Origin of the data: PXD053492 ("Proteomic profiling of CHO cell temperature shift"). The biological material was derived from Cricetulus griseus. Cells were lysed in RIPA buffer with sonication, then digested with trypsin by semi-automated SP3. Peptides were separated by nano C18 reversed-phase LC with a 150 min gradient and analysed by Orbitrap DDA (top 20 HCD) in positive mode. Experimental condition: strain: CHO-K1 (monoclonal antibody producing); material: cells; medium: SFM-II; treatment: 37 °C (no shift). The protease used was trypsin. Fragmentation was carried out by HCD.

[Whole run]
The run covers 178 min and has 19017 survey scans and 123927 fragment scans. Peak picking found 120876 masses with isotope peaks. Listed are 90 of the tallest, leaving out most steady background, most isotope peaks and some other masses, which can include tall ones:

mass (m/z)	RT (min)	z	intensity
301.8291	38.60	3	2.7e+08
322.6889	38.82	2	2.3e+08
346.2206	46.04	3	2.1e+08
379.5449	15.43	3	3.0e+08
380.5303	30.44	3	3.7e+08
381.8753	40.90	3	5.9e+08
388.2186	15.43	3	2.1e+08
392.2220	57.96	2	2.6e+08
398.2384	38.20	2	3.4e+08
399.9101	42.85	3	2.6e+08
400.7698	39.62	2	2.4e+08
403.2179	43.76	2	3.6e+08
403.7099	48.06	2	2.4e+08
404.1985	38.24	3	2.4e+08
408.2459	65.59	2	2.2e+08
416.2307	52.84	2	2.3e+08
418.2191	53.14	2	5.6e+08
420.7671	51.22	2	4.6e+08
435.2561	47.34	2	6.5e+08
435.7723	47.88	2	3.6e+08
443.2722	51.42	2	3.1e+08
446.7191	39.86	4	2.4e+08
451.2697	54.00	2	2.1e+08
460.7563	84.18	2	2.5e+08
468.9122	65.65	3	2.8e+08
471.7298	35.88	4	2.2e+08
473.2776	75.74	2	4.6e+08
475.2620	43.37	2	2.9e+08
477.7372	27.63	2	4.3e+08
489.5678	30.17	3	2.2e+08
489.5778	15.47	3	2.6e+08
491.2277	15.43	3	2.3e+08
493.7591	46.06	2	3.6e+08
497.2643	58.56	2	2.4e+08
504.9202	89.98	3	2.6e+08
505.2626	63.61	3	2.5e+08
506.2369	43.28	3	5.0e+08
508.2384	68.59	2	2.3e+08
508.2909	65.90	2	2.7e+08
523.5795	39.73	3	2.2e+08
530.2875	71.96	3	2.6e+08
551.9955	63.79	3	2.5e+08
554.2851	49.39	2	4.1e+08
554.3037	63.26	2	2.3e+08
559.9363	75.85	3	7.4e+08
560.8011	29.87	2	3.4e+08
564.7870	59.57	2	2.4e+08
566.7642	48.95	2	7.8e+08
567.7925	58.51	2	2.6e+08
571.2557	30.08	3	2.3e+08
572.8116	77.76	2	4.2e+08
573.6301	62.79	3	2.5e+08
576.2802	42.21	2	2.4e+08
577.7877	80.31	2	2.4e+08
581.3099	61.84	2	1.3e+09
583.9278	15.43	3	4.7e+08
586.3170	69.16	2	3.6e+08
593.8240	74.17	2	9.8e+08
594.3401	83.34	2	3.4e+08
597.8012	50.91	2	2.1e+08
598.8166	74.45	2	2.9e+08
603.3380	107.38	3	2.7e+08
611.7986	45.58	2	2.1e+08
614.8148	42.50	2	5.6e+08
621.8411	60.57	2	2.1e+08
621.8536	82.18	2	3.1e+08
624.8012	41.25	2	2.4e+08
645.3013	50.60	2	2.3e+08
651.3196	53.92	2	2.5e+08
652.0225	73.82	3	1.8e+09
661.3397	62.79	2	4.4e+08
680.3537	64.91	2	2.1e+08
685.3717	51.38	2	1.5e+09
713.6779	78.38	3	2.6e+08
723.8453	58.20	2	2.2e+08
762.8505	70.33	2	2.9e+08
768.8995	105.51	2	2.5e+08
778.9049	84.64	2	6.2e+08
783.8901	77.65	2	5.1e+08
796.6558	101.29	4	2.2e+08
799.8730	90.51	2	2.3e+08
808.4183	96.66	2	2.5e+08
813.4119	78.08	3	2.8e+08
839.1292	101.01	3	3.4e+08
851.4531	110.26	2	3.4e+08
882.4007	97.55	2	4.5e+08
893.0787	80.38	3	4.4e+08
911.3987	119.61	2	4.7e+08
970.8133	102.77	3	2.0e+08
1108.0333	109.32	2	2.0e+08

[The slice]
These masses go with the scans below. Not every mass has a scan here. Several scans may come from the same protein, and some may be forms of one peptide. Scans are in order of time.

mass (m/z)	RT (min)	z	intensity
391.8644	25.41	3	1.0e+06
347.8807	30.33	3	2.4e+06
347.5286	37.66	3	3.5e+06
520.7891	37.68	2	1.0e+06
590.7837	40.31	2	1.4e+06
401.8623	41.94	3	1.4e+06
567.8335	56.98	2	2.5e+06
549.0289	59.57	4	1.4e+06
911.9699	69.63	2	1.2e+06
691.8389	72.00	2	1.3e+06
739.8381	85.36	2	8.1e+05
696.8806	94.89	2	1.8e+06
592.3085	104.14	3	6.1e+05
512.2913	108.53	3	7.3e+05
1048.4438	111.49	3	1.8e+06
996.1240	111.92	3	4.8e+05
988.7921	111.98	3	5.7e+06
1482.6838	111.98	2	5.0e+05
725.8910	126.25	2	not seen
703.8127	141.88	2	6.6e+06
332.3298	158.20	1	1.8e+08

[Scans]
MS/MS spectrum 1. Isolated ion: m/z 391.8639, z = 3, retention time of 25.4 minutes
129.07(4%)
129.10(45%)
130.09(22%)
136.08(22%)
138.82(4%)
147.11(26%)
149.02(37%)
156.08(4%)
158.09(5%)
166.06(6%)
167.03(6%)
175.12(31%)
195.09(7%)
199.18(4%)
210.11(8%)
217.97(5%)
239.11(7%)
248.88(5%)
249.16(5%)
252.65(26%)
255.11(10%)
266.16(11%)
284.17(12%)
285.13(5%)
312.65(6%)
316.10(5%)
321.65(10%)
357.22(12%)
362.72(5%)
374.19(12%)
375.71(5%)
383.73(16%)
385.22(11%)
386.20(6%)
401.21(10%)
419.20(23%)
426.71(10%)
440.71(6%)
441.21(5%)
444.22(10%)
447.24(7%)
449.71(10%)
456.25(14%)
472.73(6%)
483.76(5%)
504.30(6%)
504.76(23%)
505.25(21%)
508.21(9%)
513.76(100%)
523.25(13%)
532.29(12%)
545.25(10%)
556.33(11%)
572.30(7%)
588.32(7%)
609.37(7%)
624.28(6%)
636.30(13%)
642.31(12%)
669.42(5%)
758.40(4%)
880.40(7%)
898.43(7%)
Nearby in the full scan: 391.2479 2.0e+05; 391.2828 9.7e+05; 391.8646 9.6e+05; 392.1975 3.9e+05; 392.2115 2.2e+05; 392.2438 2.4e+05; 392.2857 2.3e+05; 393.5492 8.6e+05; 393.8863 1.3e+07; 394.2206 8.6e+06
Fragment annotation:
mz,ion
147.11,y1 +K
284.17,y2 +H
385.22,y3 +T
545.25,y4 +C[+57.0215]
642.31,y5 +P
321.65,y5++
456.25,y7++ +RL
513.76,y8++ +D
419.20,b3 +FDR
210.11,b3++
532.29,b4 +L
129.10,y1-H2O
130.09,y1-NH3
266.16,y2-H2O
624.28,y5-H2O
312.65,y5-H2O++
447.24,y7-H2O++
504.76,y8-H2O++
505.25,y8-NH3++
239.11,int(TH)
Matches:
1. FDRLPC[+57.0215]THK - 99%

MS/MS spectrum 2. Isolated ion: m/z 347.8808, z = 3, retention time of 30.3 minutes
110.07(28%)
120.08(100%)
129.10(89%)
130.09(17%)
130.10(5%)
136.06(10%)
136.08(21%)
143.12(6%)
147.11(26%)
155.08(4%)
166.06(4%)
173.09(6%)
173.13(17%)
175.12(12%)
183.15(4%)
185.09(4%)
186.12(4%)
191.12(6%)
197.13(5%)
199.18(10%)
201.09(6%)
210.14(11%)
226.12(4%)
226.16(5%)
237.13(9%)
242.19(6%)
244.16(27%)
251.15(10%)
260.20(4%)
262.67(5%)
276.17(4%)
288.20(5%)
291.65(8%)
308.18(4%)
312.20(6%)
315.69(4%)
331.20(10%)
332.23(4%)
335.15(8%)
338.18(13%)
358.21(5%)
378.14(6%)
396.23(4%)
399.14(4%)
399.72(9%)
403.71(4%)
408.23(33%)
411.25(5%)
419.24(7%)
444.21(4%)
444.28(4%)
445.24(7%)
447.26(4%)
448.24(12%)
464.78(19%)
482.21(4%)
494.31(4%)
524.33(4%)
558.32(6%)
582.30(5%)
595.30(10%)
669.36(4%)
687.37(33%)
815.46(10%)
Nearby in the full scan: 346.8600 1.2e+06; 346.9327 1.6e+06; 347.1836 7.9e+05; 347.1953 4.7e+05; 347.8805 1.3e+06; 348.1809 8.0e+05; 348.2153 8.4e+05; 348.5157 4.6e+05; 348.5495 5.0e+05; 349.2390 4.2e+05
Fragment annotation:
mz,ion
147.11,y1 +K
244.16,y2 +P
331.20,y3 +S
444.28,y4 +L
558.32,y5 +N
687.37,y6 +E
815.46,y7 +K
408.23,y7++
464.78,y8++ +I
129.10,y1-H2O
130.09,y1-NH3
226.16,y2-H2O
669.36,y6-H2O
399.72,y7-NH3++
199.18,a2
444.21,int(ENLS)
Matches:
1. IIKENLSPK - 99%

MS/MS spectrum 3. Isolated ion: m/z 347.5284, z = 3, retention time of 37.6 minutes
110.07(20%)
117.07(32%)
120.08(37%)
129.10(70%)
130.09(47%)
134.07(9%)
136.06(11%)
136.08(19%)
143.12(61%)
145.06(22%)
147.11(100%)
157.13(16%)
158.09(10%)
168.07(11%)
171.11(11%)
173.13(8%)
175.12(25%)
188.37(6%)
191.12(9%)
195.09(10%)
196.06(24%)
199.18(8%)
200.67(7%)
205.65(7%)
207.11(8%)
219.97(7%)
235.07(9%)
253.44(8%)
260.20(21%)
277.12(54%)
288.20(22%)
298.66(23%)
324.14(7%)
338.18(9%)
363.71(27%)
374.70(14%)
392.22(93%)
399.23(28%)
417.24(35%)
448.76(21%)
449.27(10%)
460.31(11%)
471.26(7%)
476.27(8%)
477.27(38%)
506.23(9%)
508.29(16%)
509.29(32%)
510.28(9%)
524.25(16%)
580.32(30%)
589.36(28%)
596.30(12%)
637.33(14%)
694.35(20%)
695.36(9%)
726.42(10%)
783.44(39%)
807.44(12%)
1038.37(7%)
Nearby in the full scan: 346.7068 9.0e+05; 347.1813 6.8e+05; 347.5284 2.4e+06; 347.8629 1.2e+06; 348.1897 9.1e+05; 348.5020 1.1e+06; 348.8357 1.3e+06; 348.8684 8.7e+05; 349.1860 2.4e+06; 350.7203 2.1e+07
Fragment annotation:
mz,ion
147.11,y1 +K
260.20,y2 +L
589.36,y5 +ESL
726.42,y6 +H
363.71,y6++
783.44,y7 +G
392.22,y7++
448.76,y8++ +I
477.27,y9++ +G
145.06,b2 +SG
129.10,y1-H2O
130.09,y1-NH3
117.07,a2
110.07,imm(H)
Matches:
1. SGIGHESLLK - 99%

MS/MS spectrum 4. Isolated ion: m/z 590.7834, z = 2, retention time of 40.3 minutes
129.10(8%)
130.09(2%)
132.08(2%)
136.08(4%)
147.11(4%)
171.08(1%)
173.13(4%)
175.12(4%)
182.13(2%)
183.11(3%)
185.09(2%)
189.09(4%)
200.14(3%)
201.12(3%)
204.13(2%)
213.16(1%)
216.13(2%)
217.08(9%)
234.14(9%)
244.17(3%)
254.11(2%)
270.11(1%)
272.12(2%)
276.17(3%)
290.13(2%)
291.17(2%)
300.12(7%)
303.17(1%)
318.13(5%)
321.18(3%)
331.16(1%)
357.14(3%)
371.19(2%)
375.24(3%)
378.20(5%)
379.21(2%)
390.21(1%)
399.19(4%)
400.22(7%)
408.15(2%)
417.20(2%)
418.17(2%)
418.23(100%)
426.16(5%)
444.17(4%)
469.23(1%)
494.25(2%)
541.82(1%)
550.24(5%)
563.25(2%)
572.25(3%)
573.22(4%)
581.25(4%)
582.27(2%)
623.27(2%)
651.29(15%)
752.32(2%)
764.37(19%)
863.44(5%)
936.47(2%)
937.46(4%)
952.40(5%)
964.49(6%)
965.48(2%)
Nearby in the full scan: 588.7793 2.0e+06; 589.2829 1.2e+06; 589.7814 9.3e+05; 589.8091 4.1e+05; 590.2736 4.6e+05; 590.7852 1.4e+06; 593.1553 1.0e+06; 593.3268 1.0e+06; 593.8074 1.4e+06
Fragment annotation:
mz,ion
175.12,y1 +R
390.21,y4 +ASG
550.24,y5 +C[+57.0215]
651.29,y6 +T
764.37,y7 +L
863.44,y8 +V
964.49,y9 +T
217.08,b2 +SE
318.13,b3 +T
417.20,b4 +V
300.12,b3-H2O
399.19,b4-H2O
189.09,a2
290.13,a3
582.27,prec-NH3++
Matches:
1. SETVLTC[+57.0215]ASGR - 99%
Another precursor seems to contribute: QVAEEEDGFR, charge 2, m/z 590.27; its peaks: y3 379.21, y5 623.27, y6 752.32, y8 952.40

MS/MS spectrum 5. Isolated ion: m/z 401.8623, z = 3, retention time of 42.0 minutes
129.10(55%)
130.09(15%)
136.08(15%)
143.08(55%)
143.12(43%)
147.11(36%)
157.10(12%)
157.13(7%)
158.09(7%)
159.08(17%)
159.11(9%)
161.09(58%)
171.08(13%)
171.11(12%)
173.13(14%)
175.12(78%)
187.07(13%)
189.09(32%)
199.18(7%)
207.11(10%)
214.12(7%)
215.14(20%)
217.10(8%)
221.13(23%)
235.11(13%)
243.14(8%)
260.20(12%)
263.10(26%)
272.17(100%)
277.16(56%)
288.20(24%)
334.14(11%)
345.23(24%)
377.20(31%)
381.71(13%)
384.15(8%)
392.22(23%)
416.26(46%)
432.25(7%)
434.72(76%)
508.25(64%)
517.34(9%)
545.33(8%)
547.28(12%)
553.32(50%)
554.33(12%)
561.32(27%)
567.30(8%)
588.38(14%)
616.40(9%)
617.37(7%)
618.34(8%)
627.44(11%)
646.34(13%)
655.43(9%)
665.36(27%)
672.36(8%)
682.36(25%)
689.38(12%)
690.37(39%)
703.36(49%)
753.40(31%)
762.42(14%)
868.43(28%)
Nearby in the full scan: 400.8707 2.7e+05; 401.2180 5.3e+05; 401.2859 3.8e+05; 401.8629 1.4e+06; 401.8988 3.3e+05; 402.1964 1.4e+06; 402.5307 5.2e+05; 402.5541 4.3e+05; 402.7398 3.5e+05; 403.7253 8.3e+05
Fragment annotation:
mz,ion
175.12,y1 +R
288.20,y2 +L
416.26,y4 +AG
553.32,y5 +H
277.16,y5++
682.36,y6 +E
753.40,y7 +A
377.20,y7++
868.43,y8 +D
434.72,y8++
508.25,y9++ +F
189.09,b2 +ST
158.09,y1-NH3
171.08,b2-H2O
161.09,a2
143.12,int(GL-CO)
159.08,int(DA-CO)
171.11,int(GL)
187.07,int(DA)
235.11,int(FD-CO)
263.10,int(FD)
Matches:
1. STFDAEHAGLR - 99%

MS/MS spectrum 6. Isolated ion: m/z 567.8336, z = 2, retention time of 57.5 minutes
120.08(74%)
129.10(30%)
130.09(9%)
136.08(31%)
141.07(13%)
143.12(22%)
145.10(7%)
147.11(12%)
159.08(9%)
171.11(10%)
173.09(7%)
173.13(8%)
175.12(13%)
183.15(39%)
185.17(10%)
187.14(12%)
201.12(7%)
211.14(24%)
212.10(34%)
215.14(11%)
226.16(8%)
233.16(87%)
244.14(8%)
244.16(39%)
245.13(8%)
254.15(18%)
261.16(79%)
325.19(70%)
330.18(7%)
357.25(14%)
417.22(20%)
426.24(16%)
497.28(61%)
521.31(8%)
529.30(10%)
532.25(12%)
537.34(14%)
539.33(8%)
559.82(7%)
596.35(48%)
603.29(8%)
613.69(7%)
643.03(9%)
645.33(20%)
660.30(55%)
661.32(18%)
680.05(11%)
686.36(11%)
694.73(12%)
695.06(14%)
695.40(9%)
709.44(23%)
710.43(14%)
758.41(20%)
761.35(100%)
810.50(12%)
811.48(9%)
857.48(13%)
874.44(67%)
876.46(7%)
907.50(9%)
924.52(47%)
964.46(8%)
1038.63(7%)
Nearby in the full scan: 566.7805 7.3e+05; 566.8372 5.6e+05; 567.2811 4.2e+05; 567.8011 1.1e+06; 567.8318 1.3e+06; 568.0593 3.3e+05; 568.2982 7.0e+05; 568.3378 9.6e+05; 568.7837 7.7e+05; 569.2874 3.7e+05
Fragment annotation:
mz,ion
175.12,y1 +R
497.28,y4 +PPQ
596.35,y5 +V
709.44,y6 +I
810.50,y7 +T
924.52,y8 +N
211.14,b2 +PL
325.19,b3 +N
426.24,b4 +T
907.50,y8-NH3
521.31,b5-H2O
183.15,a2
Matches:
1. PLNTIVPPQR - 99%

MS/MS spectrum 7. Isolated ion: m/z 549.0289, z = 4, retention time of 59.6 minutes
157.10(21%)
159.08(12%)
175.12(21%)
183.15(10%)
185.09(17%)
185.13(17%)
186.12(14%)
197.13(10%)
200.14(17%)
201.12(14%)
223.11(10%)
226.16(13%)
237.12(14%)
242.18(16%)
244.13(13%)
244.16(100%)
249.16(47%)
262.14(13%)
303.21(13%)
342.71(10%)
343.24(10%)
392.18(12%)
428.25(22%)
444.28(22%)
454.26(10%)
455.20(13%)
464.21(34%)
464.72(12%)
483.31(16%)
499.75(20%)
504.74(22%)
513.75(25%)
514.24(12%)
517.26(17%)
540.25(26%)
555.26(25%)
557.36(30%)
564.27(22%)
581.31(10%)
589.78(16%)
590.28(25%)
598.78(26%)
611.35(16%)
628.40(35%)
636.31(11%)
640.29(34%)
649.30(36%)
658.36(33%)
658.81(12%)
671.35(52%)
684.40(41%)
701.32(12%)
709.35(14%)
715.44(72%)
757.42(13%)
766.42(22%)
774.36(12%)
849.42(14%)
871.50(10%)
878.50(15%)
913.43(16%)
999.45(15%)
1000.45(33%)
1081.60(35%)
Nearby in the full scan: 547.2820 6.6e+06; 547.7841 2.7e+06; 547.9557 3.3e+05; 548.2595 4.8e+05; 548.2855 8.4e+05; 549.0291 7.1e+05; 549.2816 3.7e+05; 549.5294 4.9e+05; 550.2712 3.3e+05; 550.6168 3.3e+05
Fragment annotation:
mz,ion
244.16,y2 +PK
343.24,y3 +V
444.28,y4 +T
557.36,y5 +L
628.40,y6 +A
715.44,y7 +S
878.50,y8 +Y
242.18,b2 +KL
392.18,b7++
464.21,b9++ +GS
513.75,b10++ +V
564.27,b11++ +T
226.16,y2-H2O
455.20,b9-H2O++
504.74,b10-H2O++
555.26,b11-H2O++
598.78,b12-H2O++
649.30,b13-H2O++
774.36,b15-H2O++
Matches:
1. KLDDSHSGSVTSTYSALTVPK - 99%

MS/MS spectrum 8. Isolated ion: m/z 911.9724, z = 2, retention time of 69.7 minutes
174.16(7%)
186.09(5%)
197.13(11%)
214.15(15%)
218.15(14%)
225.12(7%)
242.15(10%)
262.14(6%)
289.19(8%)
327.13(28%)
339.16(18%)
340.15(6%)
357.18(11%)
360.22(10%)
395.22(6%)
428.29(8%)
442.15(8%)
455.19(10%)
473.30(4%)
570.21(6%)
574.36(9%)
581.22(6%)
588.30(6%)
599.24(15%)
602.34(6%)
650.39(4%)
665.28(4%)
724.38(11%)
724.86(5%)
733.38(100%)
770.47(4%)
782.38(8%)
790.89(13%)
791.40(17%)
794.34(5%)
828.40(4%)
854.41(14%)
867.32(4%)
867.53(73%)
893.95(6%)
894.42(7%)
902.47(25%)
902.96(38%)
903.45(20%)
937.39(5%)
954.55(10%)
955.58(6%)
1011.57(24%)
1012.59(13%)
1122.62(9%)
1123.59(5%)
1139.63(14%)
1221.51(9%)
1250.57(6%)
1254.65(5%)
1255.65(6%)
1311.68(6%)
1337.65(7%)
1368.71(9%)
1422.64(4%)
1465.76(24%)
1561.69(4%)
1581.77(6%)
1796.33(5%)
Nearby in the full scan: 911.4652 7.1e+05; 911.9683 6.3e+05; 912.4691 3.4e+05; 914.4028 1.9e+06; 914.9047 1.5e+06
Fragment annotation:
mz,ion
218.15,y2 +AK
289.19,y3 +A
360.22,y4 +A
473.30,y5 +L
574.36,y6 +T
770.47,y8 +PV
867.53,y9 +P
954.55,y10 +S
1011.57,y11 +G
1139.63,y12 +Q
1254.65,y13 +D
1311.68,y14 +G
1368.71,y15 +G
1465.76,y16 +P
733.38,y16++
790.89,y17++ +D
242.15,b2 +QL
357.18,b3 +D
1122.62,y12-NH3
724.38,y16-H2O++
724.86,y16-NH3++
782.38,y17-NH3++
225.12,b2-NH3
339.16,b3-H2O
340.15,b3-NH3
665.28,b7-H2O
794.34,b8-NH3
937.39,b10-H2O
214.15,a2
902.47,prec-H2O++
902.96,prec-NH3++
186.09,int(QG)
197.13,int(PV)
327.13,int(DPGG)
395.22,int(PPVT)
455.19,int(PGGDQ)
791.40,y17++ isotope
1255.65,y13 isotope
Matches:
1. QLDPGGDQGSPPVTLAAAK at M+1 - 99%

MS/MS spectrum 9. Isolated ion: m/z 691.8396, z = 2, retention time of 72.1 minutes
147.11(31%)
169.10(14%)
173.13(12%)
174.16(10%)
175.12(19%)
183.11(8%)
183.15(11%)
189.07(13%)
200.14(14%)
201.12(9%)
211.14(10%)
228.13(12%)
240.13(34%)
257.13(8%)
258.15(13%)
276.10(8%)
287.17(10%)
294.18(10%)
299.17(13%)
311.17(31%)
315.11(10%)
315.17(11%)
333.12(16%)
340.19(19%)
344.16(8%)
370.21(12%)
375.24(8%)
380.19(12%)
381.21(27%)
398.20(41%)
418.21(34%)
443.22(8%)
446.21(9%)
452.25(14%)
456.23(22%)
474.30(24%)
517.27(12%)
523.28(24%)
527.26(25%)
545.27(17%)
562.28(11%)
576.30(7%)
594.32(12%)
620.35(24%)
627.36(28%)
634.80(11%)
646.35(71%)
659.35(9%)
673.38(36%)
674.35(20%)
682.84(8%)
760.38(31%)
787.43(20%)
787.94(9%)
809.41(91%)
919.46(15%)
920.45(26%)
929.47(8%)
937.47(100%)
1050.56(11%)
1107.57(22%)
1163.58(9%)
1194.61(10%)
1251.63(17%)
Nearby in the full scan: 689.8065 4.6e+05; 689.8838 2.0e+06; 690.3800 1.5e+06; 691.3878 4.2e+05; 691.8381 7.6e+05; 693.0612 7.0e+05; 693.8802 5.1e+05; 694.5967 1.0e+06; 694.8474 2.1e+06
Fragment annotation:
mz,ion
175.12,y1 +R
375.24,y3 +SL
474.30,y4 +V
646.35,y6 +GD
809.41,y7 +Y
937.47,y8 +Q
1050.56,y9 +I
1107.57,y10 +G
1194.61,y11 +S
1251.63,y12 +G
189.07,b2 +MG
276.10,b3 +S
333.12,b4 +G
446.21,b5 +I
315.17,y6-NH3++
919.46,y8-H2O
920.45,y8-NH3
517.27,y9-NH3++
315.11,b4-H2O
418.21,a5
173.13,int(SL-CO)
183.11,int(SL-H2O)
201.12,int(SL)
240.13,int(SGI-H2O)
258.15,int(SGI)
299.17,int(GIQ)
Matches:
1. MGSGIQYGDVSLR - 99%

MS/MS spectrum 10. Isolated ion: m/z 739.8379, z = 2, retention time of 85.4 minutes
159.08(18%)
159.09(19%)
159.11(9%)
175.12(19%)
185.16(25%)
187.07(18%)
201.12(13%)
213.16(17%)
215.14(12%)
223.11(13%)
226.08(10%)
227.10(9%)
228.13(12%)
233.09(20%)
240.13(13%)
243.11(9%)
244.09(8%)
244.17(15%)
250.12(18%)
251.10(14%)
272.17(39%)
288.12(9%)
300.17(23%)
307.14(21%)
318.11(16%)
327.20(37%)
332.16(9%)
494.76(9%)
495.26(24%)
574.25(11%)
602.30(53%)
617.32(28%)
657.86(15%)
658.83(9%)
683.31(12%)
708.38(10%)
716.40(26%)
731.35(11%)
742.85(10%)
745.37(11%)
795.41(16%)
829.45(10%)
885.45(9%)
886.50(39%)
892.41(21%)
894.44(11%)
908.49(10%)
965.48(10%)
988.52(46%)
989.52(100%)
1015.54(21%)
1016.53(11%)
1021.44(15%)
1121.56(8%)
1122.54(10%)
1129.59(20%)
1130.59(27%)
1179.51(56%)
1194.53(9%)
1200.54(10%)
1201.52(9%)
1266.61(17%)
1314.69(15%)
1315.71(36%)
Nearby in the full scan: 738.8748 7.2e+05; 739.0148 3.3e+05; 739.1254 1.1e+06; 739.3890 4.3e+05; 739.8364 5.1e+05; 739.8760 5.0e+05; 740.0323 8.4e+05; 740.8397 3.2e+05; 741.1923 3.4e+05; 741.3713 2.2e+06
Fragment annotation:
mz,ion
307.14,y2 +C[+57.0215]K
892.41,y7
1021.44,y8 +E
1179.51,y10 +GT
683.31,y11++ +W
300.17,b2 +IW
272.17,a2
159.09,imm(W)
Matches:
1. IWGTEGDNWIC[+57.0215]K - 90%

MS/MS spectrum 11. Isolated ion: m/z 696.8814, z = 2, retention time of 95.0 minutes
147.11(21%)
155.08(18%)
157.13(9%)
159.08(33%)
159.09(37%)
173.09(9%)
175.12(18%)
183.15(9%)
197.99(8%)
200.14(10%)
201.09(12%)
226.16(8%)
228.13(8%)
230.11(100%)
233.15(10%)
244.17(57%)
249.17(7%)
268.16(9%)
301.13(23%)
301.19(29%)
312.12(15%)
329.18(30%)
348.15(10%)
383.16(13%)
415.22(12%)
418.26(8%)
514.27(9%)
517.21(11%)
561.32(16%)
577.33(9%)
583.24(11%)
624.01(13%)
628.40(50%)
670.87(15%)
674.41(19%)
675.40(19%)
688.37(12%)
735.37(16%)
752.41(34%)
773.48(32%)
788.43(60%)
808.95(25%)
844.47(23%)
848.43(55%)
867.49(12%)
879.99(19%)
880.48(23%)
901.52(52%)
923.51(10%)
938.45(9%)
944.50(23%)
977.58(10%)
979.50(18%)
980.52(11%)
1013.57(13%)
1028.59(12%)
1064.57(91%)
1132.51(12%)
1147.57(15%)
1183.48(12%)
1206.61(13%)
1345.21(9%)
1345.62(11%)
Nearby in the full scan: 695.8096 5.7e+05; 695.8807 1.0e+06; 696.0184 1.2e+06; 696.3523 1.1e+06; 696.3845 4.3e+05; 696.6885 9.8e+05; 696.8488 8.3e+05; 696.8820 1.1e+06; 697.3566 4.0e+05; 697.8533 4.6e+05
Fragment annotation:
mz,ion
147.11,y1 +K
418.26,y4 +SAL
628.40,y6 +PL
788.43,y7 +C[+57.0215]
901.52,y8 +L
1064.57,y9 +Y
159.08,b2 +TG
230.11,b3 +A
329.18,b4 +V
301.19,a4
688.37,prec-NH3++
228.13,int(GAV)
Matches:
1. TGAVYLC[+57.0215]PLSALK - 99%

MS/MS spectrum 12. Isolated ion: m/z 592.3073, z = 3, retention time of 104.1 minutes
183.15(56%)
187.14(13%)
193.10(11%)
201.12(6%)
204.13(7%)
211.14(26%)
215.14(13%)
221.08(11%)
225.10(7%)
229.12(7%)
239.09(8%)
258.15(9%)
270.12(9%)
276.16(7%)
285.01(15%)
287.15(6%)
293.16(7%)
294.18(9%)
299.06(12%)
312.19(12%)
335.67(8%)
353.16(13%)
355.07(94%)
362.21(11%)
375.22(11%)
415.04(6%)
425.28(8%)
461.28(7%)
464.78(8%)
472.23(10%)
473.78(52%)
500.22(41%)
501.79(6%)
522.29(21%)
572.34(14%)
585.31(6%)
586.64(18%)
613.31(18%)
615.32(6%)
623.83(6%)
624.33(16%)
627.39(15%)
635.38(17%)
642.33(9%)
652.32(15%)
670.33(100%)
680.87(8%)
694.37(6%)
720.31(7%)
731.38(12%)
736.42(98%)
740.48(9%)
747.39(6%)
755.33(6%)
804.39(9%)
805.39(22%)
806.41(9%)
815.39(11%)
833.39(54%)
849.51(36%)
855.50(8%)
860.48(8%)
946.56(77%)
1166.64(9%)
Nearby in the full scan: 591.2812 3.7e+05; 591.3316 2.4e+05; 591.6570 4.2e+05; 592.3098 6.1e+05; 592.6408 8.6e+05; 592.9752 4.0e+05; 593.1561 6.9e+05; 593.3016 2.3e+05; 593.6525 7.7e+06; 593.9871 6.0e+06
Fragment annotation:
mz,ion
204.13,y2 +GK
627.39,y6
740.48,y7 +I
855.50,y8 +D
501.79,y9++ +F
623.83,y11++ +ED
755.33,b6-H2O
287.15,a2
586.64,prec-NH3+++
Matches:
1. QWTLEDFDIGRPLGK - 90%

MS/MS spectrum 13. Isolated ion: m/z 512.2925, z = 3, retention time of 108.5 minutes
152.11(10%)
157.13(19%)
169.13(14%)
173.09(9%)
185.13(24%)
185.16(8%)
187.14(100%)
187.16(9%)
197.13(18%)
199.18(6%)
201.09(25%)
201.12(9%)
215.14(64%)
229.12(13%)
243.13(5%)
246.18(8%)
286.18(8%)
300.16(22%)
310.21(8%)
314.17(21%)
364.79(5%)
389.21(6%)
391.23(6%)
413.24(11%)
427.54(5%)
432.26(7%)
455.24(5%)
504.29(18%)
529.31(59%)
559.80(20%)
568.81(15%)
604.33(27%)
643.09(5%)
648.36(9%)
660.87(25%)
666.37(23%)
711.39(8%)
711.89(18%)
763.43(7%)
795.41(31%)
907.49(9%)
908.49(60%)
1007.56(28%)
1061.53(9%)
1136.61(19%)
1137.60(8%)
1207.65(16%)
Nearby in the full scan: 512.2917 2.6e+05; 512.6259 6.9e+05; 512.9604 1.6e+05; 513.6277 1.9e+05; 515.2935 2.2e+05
Fragment annotation:
mz,ion
246.18,y2 +VK
432.26,y3 +W
529.31,y4 +P
666.37,y5 +H
795.41,y6 +E
908.49,y7 +L
1007.56,y8 +V
504.29,y8++
1136.61,y9 +E
568.81,y9++
1207.65,y10 +A
604.33,y10++
660.87,y11++ +L
711.39,y12++ +T
215.14,b2 +LT
389.21,y6-H2O++
559.80,y9-H2O++
197.13,b2-H2O
310.21,b3-H2O
187.14,a2
157.13,int(LA-CO)
173.09,int(AE-CO)
185.13,int(LA)
201.09,int(AE)
201.12,int(EV-CO)
229.12,int(EV)
243.13,int(LE)
286.18,int(TLA)
300.16,int(AEV)
314.17,int(LAE)
413.24,int(LAEV)
Matches:
1. LTLAEVLEHPWVK - 99%

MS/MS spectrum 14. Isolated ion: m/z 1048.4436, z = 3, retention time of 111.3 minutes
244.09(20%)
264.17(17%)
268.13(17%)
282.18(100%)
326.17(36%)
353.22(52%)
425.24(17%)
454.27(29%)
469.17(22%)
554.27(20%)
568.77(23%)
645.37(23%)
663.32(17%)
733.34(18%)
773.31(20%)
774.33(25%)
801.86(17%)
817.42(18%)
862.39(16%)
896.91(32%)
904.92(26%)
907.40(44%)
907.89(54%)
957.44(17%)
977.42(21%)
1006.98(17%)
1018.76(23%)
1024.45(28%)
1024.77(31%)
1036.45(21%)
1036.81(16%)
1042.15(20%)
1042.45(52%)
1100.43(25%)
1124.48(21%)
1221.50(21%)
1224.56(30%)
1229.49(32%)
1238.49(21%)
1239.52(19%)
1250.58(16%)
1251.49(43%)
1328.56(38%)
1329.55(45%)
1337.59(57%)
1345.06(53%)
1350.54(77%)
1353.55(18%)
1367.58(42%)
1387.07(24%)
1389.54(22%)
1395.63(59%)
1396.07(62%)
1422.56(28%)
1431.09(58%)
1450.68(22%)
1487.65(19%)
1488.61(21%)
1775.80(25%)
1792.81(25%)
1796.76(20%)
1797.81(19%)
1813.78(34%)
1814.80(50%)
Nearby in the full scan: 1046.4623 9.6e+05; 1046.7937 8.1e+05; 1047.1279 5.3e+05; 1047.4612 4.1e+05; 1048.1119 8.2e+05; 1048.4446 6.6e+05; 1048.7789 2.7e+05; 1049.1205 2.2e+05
Fragment annotation: no assignments
Matches: unidentified

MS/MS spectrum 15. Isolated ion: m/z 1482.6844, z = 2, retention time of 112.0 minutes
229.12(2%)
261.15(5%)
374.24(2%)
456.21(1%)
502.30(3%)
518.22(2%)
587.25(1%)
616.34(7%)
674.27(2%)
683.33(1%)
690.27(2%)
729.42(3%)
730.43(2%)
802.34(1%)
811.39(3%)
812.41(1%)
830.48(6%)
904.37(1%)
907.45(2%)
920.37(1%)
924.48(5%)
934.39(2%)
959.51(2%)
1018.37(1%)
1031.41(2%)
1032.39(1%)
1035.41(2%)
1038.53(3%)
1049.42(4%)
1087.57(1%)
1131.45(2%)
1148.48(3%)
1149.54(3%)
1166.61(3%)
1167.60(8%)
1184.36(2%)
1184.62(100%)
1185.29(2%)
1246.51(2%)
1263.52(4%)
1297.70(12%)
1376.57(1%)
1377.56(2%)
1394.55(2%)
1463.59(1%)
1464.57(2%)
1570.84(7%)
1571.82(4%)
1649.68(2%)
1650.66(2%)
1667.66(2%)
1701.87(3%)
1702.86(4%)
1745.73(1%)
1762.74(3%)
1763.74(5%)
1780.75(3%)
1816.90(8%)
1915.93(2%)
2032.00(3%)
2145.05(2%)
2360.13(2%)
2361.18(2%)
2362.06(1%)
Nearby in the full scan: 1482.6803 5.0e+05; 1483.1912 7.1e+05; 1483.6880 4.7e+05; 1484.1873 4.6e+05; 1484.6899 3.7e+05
Fragment annotation:
mz,ion
261.15,y2 +NK
374.24,y3 +I
502.30,y4 +Q
616.34,y5 +N
729.42,y6 +L
830.48,y7 +T
959.51,y8 +E
1087.57,y9 +Q
1184.62,y10 +P
1297.70,y11 +I
1570.84,y13 +SW
1701.87,y14 +M
1816.90,y15 +D
1915.93,y16 +V
2145.05,y18 +ND
2360.13,y20 +SQ
229.12,b2 +VE
518.22,b5 +MGT
934.39,b9
1049.42,b10 +D
1148.48,b11 +V
1263.52,b12 +D
1394.55,b13 +M
1667.66,b15 +SW
1780.75,b16 +I
1166.61,y10-H2O
1167.60,y10-NH3
587.25,b6-H2O
674.27,b7-H2O
802.34,b8-H2O
1031.41,b10-H2O
1032.39,b10-NH3
1131.45,b11-NH3
1246.51,b12-NH3
1377.56,b13-NH3
1463.59,b14-H2O
1464.57,b14-NH3
1649.68,b15-H2O
1650.66,b15-NH3
1762.74,b16-H2O
1763.74,b16-NH3
456.21,int(PQET)
683.33,int(PQETLN)
1702.86,y14 isotope
Matches:
1. VEMGTSSQNDVDMSWIPQETLNQINK - 99%

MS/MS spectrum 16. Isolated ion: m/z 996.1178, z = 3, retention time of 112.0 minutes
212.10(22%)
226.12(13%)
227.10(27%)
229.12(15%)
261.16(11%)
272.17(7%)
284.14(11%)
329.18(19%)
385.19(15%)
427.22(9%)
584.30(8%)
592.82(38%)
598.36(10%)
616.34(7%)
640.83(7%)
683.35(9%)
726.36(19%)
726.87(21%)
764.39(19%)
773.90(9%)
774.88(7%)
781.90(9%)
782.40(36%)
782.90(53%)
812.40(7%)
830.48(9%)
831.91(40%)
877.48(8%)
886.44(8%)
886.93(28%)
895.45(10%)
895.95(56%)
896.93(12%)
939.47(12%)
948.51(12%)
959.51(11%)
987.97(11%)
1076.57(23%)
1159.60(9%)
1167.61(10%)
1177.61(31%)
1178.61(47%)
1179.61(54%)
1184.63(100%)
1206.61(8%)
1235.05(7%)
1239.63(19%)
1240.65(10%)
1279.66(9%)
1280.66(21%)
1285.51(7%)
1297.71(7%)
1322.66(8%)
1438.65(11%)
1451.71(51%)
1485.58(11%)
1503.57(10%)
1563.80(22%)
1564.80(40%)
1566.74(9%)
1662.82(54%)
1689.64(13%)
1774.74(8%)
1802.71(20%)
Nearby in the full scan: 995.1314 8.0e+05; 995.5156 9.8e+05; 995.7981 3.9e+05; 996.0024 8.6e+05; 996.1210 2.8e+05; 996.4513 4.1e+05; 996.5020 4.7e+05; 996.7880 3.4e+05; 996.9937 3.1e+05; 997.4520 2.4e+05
Fragment annotation:
mz,ion
261.16,y2 +NK
616.34,y5 +NQI
830.48,y7 +TL
959.51,y8 +E
1184.63,y10 +PQ
592.82,y10++
1297.71,y11 +I
1235.05,y21++
229.12,b2 +VE
1285.51,b12
1503.57,b14 +MS
1689.64,b15 +W
1802.71,b16 +I
1167.61,y10-NH3
584.30,y10-NH3++
1280.66,y11-NH3
640.83,y11-NH3++
1485.58,b14-H2O
1774.74,a16
329.18,int(TLN)
Matches:
1. VEMGTSSQNDVDMSWIPQETLNQINK + a sodium ion in place of a proton (+21.982 Da) (site open) - 40%

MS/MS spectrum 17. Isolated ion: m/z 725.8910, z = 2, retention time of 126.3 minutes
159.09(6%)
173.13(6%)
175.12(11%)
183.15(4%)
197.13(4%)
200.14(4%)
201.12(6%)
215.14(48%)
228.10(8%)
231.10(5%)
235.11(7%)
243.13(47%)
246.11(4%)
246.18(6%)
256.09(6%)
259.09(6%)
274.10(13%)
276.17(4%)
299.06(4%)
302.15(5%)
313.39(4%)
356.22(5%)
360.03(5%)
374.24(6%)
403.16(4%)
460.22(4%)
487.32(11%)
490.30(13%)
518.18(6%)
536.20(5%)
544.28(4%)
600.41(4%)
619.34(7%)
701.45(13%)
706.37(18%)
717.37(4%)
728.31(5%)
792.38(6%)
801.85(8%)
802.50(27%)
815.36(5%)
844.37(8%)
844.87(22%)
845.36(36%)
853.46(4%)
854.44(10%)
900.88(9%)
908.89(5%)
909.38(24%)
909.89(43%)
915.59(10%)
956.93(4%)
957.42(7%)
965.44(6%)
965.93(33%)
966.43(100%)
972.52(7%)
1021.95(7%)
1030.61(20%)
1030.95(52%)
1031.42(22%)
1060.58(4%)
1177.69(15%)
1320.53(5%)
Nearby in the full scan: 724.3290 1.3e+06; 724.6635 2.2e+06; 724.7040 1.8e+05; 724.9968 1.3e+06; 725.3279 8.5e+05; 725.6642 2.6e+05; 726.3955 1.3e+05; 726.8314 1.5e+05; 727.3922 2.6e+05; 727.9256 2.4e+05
Fragment annotation:
mz,ion
246.18,y2 +VK
374.24,y3 +Q
487.32,y4 +L
600.41,y5 +I
701.45,y6 +T
802.50,y7 +T
915.59,y8 +L
1030.61,y9 +D
1177.69,y10 +F
274.10,b3 +DGT
536.20,b5 +FD
256.09,b3-H2O
403.16,b4-H2O
518.18,b5-H2O
246.11,a3
Matches:
1. DGTFDLTTILQVK - 99%

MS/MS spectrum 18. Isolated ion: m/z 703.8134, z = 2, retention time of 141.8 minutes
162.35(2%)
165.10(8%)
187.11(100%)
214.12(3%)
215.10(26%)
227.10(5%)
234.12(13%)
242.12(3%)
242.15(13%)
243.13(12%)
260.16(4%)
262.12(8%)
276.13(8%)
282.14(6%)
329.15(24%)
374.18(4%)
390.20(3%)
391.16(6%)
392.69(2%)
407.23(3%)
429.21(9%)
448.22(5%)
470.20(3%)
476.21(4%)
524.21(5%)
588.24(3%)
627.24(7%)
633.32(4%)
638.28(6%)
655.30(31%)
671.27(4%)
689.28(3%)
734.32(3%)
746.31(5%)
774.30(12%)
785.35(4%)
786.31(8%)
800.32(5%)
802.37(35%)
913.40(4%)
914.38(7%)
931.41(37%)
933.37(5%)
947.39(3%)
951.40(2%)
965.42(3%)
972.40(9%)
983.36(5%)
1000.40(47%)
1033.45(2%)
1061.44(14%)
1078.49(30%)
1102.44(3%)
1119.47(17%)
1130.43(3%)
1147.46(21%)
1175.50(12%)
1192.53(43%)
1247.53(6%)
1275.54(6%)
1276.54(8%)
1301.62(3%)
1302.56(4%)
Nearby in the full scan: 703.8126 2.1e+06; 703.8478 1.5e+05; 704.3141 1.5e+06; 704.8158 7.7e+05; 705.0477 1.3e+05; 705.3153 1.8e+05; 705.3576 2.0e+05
Fragment annotation:
mz,ion
260.16,y2 +QL
407.23,y3 +F
633.32,y5 +PE
931.41,y7 +E[+21.9819]F
1078.49,y8 +F
1192.53,y9 +N
215.10,b2 +DV
329.15,b3 +N
476.21,b4 +F
627.24,b5 +E[+21.9819]
1000.40,b8 +FPE
1147.46,b9 +F
242.15,y2-H2O
243.13,y2-NH3
390.20,y3-NH3
913.40,y7-H2O
914.38,y7-NH3
1175.50,y9-NH3
983.36,b8-NH3
1130.43,b9-NH3
187.11,a2
448.22,a4
972.40,a8
1119.47,a9
214.12,int(VN)
227.10,int(PE)
234.12,int(NF-CO)
262.12,int(NF)
276.13,int(FQ)
Matches:
1. DVNFEFPEFQL with a sodium ion in place of a proton (+21.982 Da) (unlocalised) - 90%

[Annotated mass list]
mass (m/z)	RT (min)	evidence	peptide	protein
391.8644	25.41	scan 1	FDRLPC[+57.0215]THK	YLP motif-containing protein 1 (G3I935)
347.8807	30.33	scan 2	IIKENLSPK	Esyt2
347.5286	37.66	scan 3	SGIGHESLLK	Gpatch11
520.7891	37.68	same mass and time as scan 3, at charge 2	SGIGHESLLK	Gpatch11
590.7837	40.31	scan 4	SETVLTC[+57.0215]ASGR	Itga3
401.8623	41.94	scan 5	STFDAEHAGLR	YLP motif-containing protein 1 (G3I935)
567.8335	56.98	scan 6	PLNTIVPPQR	Ssr1
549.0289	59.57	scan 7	KLDDSHSGSVTSTYSALTVPK	Transcriptional regulator ATRX (A0A061HUQ5)
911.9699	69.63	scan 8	QLDPGGDQGSPPVTLAAAK at M+1	Itga3
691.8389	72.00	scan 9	MGSGIQYGDVSLR	Rab4b
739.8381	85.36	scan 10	IWGTEGDNWIC[+57.0215]K	Ciao1
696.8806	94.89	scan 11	TGAVYLC[+57.0215]PLSALK	Itga3
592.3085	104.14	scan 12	QWTLEDFDIGRPLGK	Aurka
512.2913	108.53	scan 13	LTLAEVLEHPWVK	Aurka
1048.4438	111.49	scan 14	not assigned	-
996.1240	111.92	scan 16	VEMGTSSQNDVDMSWIPQETLNQINK with a sodium ion in place of a proton (+21.982 Da) (unlocalised) (only a guess)	Ssr1, if the peptide is right
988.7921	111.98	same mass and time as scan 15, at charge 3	VEMGTSSQNDVDMSWIPQETLNQINK	Ssr1
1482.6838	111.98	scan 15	VEMGTSSQNDVDMSWIPQETLNQINK	Ssr1
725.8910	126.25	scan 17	DGTFDLTTILQVK	LOW QUALITY PROTEIN: uncharacterized protein LOC113837550 (A0A9J7K240)
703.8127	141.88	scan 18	DVNFEFPEFQL + a sodium ion in place of a proton (+21.982 Da) (site open)	Rps7
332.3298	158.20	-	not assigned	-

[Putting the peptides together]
- Scans 1 and 5: 2 peptides of YLP motif-containing protein 1 (I79_020077, G3I935). These scans cover residues 135-143 and 1496-1506 of its 1940 residues.
- Scans 4, 8 and 11: 3 peptides of Integrin alpha 3 (Itga3, A0A8C2MSN1). These scans cover residues 88-100, 876-894 and 898-908 of its 1066 residues.
- Scans 6 and 15: 2 peptides of Translocon-associated protein subunit alpha (Ssr1, A0A8C2QQ39). These scans cover residues 141-150 and 241-266 of its 286 residues. Scan 16 may belong here too.
- Scans 12 and 13: 2 peptides of non-specific serine/threonine protein kinase (Aurka, A0A8C2MAH7). These scans cover residues 137-151 and 382-394 of its 414 residues.